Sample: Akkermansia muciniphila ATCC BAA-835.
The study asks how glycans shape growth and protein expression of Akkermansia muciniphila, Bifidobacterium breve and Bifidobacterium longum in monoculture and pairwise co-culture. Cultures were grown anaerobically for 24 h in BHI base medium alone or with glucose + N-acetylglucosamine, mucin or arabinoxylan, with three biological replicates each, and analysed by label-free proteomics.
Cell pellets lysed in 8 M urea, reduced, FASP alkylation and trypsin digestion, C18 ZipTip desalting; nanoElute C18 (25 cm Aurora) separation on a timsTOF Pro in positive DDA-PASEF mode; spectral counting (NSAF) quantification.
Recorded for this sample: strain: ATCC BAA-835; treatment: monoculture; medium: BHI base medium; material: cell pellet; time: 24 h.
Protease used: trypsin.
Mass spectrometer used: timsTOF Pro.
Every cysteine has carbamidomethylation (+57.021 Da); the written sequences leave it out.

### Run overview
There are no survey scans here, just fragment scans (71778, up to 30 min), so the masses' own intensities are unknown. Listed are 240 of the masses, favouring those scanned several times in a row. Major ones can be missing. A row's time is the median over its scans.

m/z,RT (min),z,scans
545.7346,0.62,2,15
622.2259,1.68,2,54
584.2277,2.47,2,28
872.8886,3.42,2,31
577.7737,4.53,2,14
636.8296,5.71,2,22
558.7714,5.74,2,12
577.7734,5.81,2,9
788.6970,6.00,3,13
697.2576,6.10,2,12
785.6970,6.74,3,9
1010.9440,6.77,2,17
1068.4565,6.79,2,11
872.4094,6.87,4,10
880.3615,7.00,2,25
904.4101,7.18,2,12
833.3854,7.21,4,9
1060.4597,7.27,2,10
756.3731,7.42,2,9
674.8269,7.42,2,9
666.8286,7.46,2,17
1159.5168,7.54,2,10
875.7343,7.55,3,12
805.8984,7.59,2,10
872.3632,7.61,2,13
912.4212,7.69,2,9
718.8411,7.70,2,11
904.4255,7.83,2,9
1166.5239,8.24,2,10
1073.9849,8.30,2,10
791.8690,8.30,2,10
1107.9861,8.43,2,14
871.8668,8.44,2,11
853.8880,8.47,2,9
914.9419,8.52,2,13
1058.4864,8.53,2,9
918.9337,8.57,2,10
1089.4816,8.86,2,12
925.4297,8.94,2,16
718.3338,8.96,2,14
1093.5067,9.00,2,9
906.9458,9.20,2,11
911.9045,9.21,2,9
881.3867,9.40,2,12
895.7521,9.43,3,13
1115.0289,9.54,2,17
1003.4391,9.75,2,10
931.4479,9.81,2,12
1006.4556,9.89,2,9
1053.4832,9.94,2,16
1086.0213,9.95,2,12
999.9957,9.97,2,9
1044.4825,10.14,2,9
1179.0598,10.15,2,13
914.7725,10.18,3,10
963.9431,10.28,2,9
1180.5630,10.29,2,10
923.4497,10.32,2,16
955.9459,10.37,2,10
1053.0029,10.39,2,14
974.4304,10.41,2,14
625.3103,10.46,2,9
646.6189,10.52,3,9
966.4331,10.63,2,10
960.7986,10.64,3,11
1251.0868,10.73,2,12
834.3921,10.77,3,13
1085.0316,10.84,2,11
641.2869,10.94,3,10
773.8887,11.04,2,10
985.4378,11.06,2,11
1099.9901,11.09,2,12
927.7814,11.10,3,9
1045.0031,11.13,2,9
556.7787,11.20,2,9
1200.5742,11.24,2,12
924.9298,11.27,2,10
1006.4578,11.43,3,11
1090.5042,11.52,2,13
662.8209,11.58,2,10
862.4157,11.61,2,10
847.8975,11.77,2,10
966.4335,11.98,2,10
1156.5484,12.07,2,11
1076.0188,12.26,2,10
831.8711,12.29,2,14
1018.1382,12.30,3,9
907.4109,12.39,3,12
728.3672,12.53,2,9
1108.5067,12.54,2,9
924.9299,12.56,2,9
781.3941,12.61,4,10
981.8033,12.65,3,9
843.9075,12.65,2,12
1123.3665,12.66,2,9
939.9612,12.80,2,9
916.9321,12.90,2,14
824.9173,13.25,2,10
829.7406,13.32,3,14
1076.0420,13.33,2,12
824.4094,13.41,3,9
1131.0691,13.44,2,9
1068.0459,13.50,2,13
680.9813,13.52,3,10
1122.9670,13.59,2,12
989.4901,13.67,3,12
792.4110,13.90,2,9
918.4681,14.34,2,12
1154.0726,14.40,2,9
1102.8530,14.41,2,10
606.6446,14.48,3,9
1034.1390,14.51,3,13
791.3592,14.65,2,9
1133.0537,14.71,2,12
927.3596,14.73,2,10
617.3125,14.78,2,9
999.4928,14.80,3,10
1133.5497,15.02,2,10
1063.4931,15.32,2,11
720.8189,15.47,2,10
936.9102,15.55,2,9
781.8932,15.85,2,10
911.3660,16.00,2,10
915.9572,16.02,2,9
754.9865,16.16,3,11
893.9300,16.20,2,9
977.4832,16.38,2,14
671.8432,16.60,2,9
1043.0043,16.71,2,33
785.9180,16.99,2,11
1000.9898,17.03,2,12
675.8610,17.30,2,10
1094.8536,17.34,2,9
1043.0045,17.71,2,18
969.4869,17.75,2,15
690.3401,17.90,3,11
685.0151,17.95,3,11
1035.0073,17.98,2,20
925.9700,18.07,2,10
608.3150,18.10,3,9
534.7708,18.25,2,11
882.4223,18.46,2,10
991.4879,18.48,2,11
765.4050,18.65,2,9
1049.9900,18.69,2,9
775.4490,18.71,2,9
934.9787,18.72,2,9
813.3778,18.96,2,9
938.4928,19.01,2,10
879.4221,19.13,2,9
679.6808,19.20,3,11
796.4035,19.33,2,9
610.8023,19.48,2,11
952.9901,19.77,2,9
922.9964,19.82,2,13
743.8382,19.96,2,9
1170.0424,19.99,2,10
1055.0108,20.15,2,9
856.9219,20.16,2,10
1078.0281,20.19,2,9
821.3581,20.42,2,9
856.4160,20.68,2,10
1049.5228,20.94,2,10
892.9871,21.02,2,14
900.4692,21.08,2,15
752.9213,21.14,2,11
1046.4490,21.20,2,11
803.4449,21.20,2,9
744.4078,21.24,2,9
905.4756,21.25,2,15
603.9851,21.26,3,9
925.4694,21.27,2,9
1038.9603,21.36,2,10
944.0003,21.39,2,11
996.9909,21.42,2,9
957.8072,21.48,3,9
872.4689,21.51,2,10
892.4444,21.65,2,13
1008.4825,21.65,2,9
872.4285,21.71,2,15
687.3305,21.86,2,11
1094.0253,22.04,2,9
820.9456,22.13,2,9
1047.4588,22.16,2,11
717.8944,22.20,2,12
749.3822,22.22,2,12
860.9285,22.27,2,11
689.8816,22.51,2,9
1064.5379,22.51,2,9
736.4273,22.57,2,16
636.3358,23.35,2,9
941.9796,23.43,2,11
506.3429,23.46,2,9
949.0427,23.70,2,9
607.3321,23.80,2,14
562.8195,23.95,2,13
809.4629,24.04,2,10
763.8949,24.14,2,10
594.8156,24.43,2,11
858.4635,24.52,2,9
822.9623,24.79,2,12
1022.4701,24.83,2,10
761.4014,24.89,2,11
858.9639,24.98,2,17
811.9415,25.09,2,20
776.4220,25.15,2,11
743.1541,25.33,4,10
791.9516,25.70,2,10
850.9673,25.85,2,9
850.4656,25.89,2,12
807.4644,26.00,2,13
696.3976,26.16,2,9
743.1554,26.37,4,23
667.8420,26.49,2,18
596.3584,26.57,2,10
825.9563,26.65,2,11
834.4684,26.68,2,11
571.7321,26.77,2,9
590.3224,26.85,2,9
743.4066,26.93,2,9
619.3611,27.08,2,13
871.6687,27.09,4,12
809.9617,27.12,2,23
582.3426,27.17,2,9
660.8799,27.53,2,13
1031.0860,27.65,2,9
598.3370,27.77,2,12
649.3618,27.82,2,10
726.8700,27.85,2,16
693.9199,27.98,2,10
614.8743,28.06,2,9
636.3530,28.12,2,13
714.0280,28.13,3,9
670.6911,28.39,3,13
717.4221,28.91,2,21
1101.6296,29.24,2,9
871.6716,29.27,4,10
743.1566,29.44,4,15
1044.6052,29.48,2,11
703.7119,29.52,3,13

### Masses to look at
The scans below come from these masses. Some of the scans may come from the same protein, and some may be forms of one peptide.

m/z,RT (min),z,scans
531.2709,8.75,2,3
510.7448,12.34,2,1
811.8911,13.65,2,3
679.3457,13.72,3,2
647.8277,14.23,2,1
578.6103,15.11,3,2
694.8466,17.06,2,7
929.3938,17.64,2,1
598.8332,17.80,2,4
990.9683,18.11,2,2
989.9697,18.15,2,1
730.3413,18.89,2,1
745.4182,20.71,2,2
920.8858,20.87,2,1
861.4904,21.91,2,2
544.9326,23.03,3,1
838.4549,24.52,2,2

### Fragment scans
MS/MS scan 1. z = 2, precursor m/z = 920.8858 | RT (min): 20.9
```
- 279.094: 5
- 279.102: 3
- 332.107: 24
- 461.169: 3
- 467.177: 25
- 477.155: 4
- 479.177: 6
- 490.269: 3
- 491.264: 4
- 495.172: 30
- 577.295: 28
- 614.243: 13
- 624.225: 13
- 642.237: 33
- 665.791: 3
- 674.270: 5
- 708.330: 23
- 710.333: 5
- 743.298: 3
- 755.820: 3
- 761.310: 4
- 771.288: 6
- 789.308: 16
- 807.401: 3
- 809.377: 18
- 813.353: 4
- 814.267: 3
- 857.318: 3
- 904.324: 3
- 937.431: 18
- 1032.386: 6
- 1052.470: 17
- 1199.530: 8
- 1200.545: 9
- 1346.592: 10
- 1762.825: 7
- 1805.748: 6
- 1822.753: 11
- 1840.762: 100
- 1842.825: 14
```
Proposed peptides:
* TDDYFFDQTMSDISR	99%
Fragment assignments:
490.27	y4
577.30	y5
708.33	y6
809.38	y7
937.43	y8
1052.47	y9
1199.53	y10
1346.59	y11
332.11	b3
495.17	b4
642.24	b5
789.31	b6
904.32	b7
1032.39	b8
477.16	b4-H2O
624.23	b5-H2O
771.29	b6-H2O
467.18	a4
614.24	a5
761.31	a6
1840.76	precursor
279.09	internal DY

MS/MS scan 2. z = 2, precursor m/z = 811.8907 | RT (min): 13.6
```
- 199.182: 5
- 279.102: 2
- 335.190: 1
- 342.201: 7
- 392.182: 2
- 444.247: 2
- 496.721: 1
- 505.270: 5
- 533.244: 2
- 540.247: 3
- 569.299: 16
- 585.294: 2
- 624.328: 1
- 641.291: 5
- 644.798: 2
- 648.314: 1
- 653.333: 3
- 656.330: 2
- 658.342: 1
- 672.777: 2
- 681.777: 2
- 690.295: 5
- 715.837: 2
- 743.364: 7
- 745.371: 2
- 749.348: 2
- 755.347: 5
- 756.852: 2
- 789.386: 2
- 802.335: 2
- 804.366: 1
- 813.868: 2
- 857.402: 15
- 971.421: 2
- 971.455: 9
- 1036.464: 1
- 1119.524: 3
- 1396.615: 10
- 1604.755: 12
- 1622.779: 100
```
Proposed peptides:
* LIDYFNNSSPHSTK	99%
Fragment assignments:
335.19	y3
569.30	y5
656.33	y6
743.36	y7
857.40	y8
971.46	y9
641.29	y11++
1396.62	y12
755.35	y13++
342.20	b3
505.27	b4
644.80	b11++
690.30	y12-NH3++
749.35	b6-NH3
1036.46	b9-H2O
199.18	a2
1622.78	precursor
392.18	internal IDY

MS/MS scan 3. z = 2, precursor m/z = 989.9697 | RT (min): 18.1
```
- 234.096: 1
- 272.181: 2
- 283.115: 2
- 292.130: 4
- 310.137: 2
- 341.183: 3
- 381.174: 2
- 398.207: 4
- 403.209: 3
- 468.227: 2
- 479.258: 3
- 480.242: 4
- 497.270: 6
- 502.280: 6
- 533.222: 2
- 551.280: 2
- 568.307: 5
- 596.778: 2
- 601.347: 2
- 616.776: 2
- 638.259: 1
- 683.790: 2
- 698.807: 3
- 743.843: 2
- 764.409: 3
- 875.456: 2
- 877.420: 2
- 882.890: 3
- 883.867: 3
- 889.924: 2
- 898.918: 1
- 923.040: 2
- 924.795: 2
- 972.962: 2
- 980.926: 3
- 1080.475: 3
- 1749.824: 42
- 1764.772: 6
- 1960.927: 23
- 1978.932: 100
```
Proposed peptides:
* QTPAVACTDGVDYVVMPR	90%
Fragment assignments:
403.21	y3
502.28	y4
601.35	y5
764.41	y6
1749.82	y16
497.27	b5
568.31	b6
310.14	b3-NH3
381.17	b4-NH3
479.26	b5-H2O
480.24	b5-NH3
551.28	b6-NH3
1978.93	precursor

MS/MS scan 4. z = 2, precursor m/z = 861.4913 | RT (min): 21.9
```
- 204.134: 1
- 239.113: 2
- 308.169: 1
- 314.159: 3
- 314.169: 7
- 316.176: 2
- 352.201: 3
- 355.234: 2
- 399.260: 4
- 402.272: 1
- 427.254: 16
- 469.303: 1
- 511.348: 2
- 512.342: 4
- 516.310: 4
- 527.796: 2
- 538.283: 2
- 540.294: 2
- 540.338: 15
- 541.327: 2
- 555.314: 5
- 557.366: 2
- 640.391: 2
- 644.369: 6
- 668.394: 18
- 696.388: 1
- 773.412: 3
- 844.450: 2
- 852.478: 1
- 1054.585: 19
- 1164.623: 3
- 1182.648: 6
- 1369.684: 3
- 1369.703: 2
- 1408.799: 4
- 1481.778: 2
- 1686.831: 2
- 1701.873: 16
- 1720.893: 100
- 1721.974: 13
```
Proposed peptides:
* ALELLQPLAEQGGVVGK	99%
Fragment assignments:
204.13	y2
402.27	y4
516.31	y6
644.37	y7
773.41	y8
844.45	y9
1054.59	y11
527.80	y11++
1182.65	y12
1408.80	y14
314.17	b3
427.25	b4
540.34	b5
668.39	b6
1164.62	y12-H2O
696.39	y14-NH3++
399.26	a4
512.34	a5
852.48	precursor-H2O++
1721.97	precursor
355.23	internal LLQ
469.30	internal LELL

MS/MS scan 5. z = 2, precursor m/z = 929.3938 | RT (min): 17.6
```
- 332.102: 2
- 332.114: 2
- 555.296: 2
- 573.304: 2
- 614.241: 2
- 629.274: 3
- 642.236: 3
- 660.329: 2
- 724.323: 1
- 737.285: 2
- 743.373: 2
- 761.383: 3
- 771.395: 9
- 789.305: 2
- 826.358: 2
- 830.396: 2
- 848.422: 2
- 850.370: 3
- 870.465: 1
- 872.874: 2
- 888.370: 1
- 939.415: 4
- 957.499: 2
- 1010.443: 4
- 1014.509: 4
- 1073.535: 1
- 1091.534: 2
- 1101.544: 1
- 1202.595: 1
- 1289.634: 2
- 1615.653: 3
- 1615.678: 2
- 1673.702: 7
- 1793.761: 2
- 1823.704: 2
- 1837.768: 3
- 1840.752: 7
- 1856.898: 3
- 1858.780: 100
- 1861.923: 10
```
Proposed peptides:
* TDDYFFDQTM(ox)SDISR as its M+1 isotope	35%
* none of these	65%
Fragment assignments:
724.32	y6
332.11	b3
642.24	b5
789.31	b6
660.33	y6-CH4SO
761.38	y7-CH4SO
614.24	a5

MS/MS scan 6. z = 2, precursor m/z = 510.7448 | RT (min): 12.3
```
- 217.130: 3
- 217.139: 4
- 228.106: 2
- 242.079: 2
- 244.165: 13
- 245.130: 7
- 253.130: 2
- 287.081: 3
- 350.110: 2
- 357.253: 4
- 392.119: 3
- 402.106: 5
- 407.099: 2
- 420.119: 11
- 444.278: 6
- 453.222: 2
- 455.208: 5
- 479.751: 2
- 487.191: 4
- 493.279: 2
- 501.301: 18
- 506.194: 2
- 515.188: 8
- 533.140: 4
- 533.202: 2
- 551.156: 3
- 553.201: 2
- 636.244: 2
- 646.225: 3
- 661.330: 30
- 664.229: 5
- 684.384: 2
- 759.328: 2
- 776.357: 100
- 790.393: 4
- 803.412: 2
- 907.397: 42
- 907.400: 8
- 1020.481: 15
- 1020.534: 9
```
Proposed peptides:
* LMDCGSLPK	99%
Fragment assignments:
244.17	y2
357.25	y3
444.28	y4
501.30	y5
661.33	y6
776.36	y7
907.40	y8
245.13	b2
646.23	b6-H2O
217.14	a2
1020.48	precursor
420.12	internal DCGS

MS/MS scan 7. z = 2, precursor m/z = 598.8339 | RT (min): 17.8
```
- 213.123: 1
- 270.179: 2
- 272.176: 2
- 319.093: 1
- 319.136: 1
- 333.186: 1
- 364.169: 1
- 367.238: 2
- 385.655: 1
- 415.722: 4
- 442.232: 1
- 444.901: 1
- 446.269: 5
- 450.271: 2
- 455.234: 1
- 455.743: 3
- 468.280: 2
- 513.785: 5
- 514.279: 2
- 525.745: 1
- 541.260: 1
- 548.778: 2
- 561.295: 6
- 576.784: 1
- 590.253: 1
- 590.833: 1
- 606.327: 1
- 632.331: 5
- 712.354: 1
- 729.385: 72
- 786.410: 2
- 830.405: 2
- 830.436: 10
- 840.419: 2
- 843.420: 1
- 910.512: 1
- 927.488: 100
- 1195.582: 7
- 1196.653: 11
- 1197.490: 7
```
Proposed peptides:
* LGVPTPADLTGR	99%
Fragment assignments:
333.19	y3
446.27	y4
561.30	y5
632.33	y6
729.39	y7
830.44	y8
415.72	y8++
927.49	y9
513.79	y10++
270.18	b3
367.24	b4
468.28	b5
712.35	y7-NH3
455.23	y9-H2O++
455.74	y9-NH3++
450.27	b5-H2O
1196.65	precursor

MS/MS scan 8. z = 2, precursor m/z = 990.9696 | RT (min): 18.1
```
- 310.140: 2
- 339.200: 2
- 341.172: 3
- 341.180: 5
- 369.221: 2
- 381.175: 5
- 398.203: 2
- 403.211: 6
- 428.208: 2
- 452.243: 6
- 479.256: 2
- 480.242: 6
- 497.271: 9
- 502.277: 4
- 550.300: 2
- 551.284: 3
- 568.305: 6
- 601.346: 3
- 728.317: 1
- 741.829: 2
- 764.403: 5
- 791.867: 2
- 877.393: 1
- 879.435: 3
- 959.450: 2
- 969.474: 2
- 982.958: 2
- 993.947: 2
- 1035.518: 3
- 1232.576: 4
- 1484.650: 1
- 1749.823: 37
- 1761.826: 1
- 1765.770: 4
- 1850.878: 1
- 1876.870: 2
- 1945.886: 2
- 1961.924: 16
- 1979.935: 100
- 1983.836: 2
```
Proposed peptides:
* QTPAVACTDGVDYVVMPR as its M+2 isotope	99%
Fragment assignments:
403.21	y3
502.28	y4
601.35	y5
764.40	y6
879.44	y7
1035.52	y9
741.83	y13++
1749.82	y16
1850.88	y17
398.20	b4
497.27	b5
568.31	b6
310.14	b3-NH3
381.18	b4-NH3
479.26	b5-H2O
480.24	b5-NH3
550.30	b6-H2O
551.28	b6-NH3
339.20	internal PAVA

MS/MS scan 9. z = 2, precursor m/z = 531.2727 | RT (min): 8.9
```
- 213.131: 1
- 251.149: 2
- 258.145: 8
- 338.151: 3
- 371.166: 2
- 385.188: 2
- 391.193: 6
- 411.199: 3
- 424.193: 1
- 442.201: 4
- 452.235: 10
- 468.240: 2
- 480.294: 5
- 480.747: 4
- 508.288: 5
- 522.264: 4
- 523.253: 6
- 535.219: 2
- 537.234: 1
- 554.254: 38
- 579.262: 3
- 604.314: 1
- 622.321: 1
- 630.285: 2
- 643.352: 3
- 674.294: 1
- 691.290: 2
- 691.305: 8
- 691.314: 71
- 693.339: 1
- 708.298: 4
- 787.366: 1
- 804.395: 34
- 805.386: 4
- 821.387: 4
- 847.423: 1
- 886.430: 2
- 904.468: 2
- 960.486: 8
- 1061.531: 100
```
Proposed peptides:
* TGVIHYTDR	99%
Fragment assignments:
391.19	y3
554.25	y4
691.31	y5
804.40	y6
452.24	y7++
960.49	y8
480.75	y8++
258.15	b3
508.29	b5
537.23	y4-NH3
674.29	y5-NH3
787.37	y6-NH3
886.43	y7-NH3
480.29	a5
522.26	precursor-H2O++
1061.53	precursor
251.15	internal IH

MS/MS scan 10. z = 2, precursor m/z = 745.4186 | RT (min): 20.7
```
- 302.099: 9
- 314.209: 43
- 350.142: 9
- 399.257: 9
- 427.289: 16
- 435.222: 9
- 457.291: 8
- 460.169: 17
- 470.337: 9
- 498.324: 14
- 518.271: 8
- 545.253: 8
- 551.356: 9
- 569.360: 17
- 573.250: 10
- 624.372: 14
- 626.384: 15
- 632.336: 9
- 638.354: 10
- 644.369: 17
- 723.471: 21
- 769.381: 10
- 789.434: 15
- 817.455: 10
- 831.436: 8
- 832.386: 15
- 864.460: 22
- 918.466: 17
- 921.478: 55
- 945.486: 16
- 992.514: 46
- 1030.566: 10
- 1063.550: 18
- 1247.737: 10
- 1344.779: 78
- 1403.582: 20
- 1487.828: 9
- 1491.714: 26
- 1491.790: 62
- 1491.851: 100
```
Proposed peptides:
* TLVLAAGGYVIDAAR	99%
Fragment assignments:
644.37	y6
864.46	y8
921.48	y9
992.51	y10
1063.55	y11
638.35	y13++
314.21	b3
427.29	b4
498.32	b5
569.36	b6
626.38	b7
789.43	y7-H2O
551.36	b6-H2O

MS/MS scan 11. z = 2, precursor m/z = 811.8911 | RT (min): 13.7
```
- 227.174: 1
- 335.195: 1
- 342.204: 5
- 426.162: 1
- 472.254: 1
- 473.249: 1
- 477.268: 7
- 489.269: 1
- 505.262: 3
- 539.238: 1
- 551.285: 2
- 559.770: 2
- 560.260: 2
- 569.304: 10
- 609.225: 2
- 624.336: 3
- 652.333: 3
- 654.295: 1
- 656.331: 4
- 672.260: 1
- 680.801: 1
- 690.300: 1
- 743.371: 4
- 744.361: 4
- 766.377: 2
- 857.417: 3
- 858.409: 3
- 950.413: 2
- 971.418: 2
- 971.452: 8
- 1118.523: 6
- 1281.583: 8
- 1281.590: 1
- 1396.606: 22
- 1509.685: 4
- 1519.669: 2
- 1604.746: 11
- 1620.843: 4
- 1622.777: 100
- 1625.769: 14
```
The same precursor as scan 2 and at about the same time. Shared peaks include that scan's b4, y3, y5, y6, y7, y8, y9 and y12.
Proposed peptides:
* LIDYFNNSSPHSTK	99%
Fragment assignments:
335.20	y3
472.25	y4
569.30	y5
656.33	y6
743.37	y7
857.42	y8
971.45	y9
1118.52	y10
559.77	y10++
1281.58	y11
1396.61	y12
1509.69	y13
227.17	b2
342.20	b3
505.26	b4
652.33	b5
766.38	b6
551.29	y5-H2O
690.30	y12-NH3++
950.41	b8-NH3
477.27	a4
624.34	a5
1622.78	precursor

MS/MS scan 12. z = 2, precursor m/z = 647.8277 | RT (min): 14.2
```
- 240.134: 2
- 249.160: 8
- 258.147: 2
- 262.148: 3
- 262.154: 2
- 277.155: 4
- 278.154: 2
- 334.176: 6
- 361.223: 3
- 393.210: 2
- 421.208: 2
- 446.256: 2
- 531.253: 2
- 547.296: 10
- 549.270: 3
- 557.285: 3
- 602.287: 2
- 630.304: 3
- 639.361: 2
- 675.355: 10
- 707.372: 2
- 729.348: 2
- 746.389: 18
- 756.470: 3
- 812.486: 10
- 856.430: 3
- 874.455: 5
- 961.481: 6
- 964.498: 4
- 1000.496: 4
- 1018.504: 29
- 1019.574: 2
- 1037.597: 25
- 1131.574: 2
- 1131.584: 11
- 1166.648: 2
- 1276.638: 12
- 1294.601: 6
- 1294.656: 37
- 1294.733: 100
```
Proposed peptides:
* YLGSQAQWVSR	99%
Fragment assignments:
262.15	y2
361.22	y3
547.30	y4
675.36	y5
746.39	y6
874.46	y7
961.48	y8
1018.50	y9
1131.58	y10
277.16	b2
334.18	b3
421.21	b4
549.27	b5
856.43	y7-H2O
1000.50	y9-H2O
557.29	y10-H2O++
531.25	b5-H2O
602.29	b6-H2O
249.16	a2
393.21	a4
1294.66	precursor

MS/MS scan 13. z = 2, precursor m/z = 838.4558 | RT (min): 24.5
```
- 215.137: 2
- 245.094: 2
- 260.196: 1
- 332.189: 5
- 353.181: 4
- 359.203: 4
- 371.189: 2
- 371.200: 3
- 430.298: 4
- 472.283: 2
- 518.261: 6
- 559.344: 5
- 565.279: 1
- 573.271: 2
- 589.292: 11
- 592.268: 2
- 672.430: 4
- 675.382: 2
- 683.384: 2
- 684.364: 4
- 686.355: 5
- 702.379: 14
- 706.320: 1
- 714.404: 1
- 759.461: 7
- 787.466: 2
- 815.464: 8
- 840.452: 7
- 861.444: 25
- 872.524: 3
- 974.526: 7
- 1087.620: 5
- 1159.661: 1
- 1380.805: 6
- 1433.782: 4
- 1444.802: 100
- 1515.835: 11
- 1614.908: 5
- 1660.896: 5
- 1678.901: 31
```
Proposed peptides:
* EIQFALLPYEIPSR	99%
Fragment assignments:
359.20	y3
472.28	y4
861.44	y7
974.53	y8
1087.62	y9
1433.78	y12
371.19	b3
518.26	b4
589.29	b5
702.38	b6
815.46	b7
353.18	b3-H2O
684.36	b6-H2O
215.14	a2
787.47	a7

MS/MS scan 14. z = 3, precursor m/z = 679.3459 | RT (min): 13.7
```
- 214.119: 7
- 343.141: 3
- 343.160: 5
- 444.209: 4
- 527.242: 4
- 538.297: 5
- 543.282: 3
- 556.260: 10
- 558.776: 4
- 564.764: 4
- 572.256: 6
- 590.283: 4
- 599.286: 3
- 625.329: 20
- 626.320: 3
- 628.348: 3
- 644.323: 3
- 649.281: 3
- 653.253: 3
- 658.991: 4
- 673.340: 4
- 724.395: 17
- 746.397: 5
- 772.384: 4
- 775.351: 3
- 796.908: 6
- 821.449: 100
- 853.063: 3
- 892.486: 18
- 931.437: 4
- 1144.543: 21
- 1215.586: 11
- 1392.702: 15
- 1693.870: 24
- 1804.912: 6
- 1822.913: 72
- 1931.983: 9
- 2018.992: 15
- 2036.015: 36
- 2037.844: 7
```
Proposed peptides:
* NVETTVKDEQAPVSIYSR	99%
Fragment assignments:
538.30	y4
625.33	y5
724.40	y6
821.45	y7
892.49	y8
1392.70	y12
746.40	y13++
796.91	y14++
1693.87	y15
1822.91	y16
214.12	b2
343.16	b3
444.21	b4
644.32	b6
1144.54	b10
1215.59	b11
1804.91	y16-H2O
527.24	b5-H2O
626.32	b6-H2O
599.29	b11-H2O++
673.34	precursor-H2O+++
2036.02	precursor

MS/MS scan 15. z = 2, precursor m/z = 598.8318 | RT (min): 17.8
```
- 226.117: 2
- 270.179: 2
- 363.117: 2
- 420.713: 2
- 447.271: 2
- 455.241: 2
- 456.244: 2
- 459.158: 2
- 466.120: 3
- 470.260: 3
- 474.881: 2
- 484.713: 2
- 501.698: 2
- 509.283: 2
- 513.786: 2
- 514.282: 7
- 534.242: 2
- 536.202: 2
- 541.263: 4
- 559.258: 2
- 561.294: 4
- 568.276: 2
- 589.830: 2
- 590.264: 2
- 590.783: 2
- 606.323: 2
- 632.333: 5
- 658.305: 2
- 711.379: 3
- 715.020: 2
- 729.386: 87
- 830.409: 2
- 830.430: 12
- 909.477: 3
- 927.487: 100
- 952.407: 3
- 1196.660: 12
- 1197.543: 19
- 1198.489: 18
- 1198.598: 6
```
The same precursor as scan 7 and at about the same time. Shared peaks include scan 7's b3, y5, y6, y7, y8, y9 and y10++.
Proposed peptides:
* LGVPTPADLTGR	99%
Fragment assignments:
561.29	y5
632.33	y6
729.39	y7
830.43	y8
927.49	y9
513.79	y10++
270.18	b3
711.38	y7-H2O
909.48	y9-H2O
455.24	y9-H2O++
589.83	precursor-H2O++
1196.66	precursor

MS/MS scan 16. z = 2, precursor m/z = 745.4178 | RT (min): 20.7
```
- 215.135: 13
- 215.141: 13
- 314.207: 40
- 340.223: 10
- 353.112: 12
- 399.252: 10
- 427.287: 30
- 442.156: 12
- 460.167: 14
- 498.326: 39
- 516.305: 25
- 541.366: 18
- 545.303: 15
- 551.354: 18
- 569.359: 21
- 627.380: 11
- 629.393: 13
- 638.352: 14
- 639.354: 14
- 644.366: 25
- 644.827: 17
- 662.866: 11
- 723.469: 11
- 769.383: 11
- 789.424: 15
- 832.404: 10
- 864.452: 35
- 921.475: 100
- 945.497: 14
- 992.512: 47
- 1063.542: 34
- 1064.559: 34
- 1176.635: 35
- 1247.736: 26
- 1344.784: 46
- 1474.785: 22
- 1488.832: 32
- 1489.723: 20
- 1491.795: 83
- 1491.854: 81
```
Same precursor as scan 10 and at about the same time. The peaks in common include scan 10's b5, b6, y6, y8, y9, y10, y11 and y13++.
Proposed peptides:
* TLVLAAGGYVIDAAR	99%
Fragment assignments:
545.30	y5
644.37	y6
864.45	y8
921.48	y9
992.51	y10
1063.54	y11
1176.64	y12
638.35	y13++
215.14	b2
314.21	b3
427.29	b4
498.33	b5
569.36	b6
789.42	y7-H2O
551.35	b6-H2O
541.37	a6

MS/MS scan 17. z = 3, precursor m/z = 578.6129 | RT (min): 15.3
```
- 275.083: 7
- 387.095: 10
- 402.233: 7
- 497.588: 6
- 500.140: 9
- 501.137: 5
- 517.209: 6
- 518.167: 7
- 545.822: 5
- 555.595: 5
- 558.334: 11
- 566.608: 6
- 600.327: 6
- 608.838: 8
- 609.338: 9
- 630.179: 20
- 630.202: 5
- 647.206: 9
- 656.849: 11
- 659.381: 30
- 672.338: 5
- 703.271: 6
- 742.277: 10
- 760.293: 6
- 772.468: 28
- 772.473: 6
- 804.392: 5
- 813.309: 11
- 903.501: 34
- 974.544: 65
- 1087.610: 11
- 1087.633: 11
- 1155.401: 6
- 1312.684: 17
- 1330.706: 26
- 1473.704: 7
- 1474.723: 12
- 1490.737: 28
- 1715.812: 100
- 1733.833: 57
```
Proposed peptides:
* QDCNELAMLTRPGTK	99%
Fragment assignments:
402.23	y4
558.33	y5
659.38	y6
772.47	y7
903.50	y8
974.54	y9
1087.63	y10
608.84	y11++
1330.71	y12
1490.74	y13
497.59	y13+++
518.17	b4
647.21	b5
760.29	b6
600.33	y11-NH3++
1312.68	y12-H2O
656.85	y12-H2O++
1473.70	y13-NH3
387.10	b3-NH3
501.14	b4-NH3
630.18	b5-NH3
742.28	b6-H2O
813.31	b7-H2O
1733.83	precursor
517.21	internal CNEL
609.34	y11++ isotope

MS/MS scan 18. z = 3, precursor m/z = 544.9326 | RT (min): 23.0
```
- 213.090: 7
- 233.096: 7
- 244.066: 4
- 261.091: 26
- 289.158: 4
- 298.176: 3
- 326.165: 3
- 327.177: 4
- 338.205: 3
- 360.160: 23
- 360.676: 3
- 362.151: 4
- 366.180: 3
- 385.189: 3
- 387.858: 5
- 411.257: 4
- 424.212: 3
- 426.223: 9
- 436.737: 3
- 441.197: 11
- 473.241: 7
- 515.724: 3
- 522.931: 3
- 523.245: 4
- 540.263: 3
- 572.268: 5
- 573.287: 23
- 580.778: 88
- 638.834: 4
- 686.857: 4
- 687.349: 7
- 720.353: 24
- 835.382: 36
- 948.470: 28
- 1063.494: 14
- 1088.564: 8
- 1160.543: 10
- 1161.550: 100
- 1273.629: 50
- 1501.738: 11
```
Proposed peptides:
* MEVLPDLDFFHNR	99%
Fragment assignments:
289.16	y2
426.22	y3
573.29	y4
720.35	y5
360.68	y5++
835.38	y6
948.47	y7
1063.49	y8
1160.54	y9
580.78	y9++
1273.63	y10
686.86	y11++
1501.74	y12
261.09	b2
360.16	b3
473.24	b4
523.25	y8-H2O++
572.27	y9-NH3++
233.10	a2
441.20	internal PDLD

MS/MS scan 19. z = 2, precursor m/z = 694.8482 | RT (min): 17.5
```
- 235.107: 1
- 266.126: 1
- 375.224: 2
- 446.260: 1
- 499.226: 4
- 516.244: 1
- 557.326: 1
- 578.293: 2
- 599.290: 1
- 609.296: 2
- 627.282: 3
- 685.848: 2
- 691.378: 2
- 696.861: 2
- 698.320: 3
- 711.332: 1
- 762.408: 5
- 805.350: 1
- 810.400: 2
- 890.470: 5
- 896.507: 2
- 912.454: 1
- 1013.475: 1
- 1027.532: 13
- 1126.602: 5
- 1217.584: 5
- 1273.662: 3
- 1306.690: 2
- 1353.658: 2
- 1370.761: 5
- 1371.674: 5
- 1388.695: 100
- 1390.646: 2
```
Proposed peptides:
* DFVHQALTCVAK	99%
Fragment assignments:
578.29	y5
691.38	y6
762.41	y7
890.47	y8
1027.53	y9
1126.60	y10
1273.66	y11
499.23	b4
627.28	b5
698.32	b6
912.45	b8
235.11	a2
599.29	a5
685.85	precursor-H2O++
1388.70	precursor

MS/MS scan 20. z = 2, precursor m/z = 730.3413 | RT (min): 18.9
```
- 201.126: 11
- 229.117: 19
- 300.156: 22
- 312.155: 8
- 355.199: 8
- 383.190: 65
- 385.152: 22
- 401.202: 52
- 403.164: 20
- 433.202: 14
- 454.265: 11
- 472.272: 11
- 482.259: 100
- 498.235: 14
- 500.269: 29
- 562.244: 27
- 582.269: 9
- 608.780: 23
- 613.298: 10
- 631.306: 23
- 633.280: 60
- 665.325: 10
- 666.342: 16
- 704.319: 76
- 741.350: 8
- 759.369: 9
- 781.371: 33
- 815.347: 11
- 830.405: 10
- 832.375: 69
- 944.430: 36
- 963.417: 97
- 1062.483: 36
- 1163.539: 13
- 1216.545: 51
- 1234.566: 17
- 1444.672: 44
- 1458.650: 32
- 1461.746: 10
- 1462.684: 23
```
Proposed peptides:
* EICLYDGTDFVK	90%
Fragment assignments:
666.34	y6
781.37	y7
944.43	y8
403.16	b3
385.15	b3-H2O
498.24	b4-H2O

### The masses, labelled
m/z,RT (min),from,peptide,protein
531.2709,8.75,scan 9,TGVIHYTDR,Putative PAS/PAC sensor protein (B2ULF0)
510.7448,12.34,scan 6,LMDCGSLPK,LysM domain-containing protein (B2UQS4)
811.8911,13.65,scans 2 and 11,LIDYFNNSSPHSTK,Putative PAS/PAC sensor protein (B2ULF0)
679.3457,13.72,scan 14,NVETTVKDEQAPVSIYSR,LysM domain-containing protein (B2UQS4)
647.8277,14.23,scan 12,YLGSQAQWVSR,Carbon starvation protein CstA (B2UQP8)
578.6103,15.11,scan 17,QDCNELAMLTRPGTK,LysM domain-containing protein (B2UQS4)
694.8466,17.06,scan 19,DFVHQALTCVAK,Putative PAS/PAC sensor protein (B2ULF0)
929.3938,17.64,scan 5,TDDYFFDQTM(ox)SDISR as its M+1 isotope (only a guess),"Putative PAS/PAC sensor protein (B2ULF0), if the peptide is right"
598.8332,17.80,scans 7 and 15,LGVPTPADLTGR,Putative PAS/PAC sensor protein (B2ULF0)
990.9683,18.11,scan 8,QTPAVACTDGVDYVVMPR as its M+2 isotope,Carbon starvation protein CstA (B2UQP8)
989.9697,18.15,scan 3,QTPAVACTDGVDYVVMPR,Carbon starvation protein CstA (B2UQP8)
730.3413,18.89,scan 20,EICLYDGTDFVK,LysM domain-containing protein (B2UQS4)
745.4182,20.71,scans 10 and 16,TLVLAAGGYVIDAAR,LysM domain-containing protein (B2UQS4)
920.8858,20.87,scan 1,TDDYFFDQTMSDISR,Putative PAS/PAC sensor protein (B2ULF0)
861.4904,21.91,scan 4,ALELLQPLAEQGGVVGK,LysM domain-containing protein (B2UQS4)
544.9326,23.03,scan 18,MEVLPDLDFFHNR,Carbon starvation protein CstA (B2UQP8)
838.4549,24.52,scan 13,EIQFALLPYEIPSR,Putative PAS/PAC sensor protein (B2ULF0)

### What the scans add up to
- Scans 1, 2, 7, 9, 11, 13, 15 and 19: 6 peptides of Putative PAS/PAC sensor protein (Amuc_1516, B2ULF0). These scans cover residues 37-45, 182-208, 295-308 and 493-518 of its 545 residues. Scan 5 may belong here too.
- Scans 3, 8, 12 and 18: 3 peptides of Carbon starvation protein CstA (Amuc_0951, B2UQP8). These scans cover residues 36-53, 121-131 and 224-236 of its 490 residues.
- Scans 4, 6, 10, 14, 16, 17 and 20: 6 peptides of LysM domain-containing protein (Amuc_0977, B2UQS4). These scans cover residues 33-58, 140-151, 165-182, 190-204 and 217-231 of its 242 residues.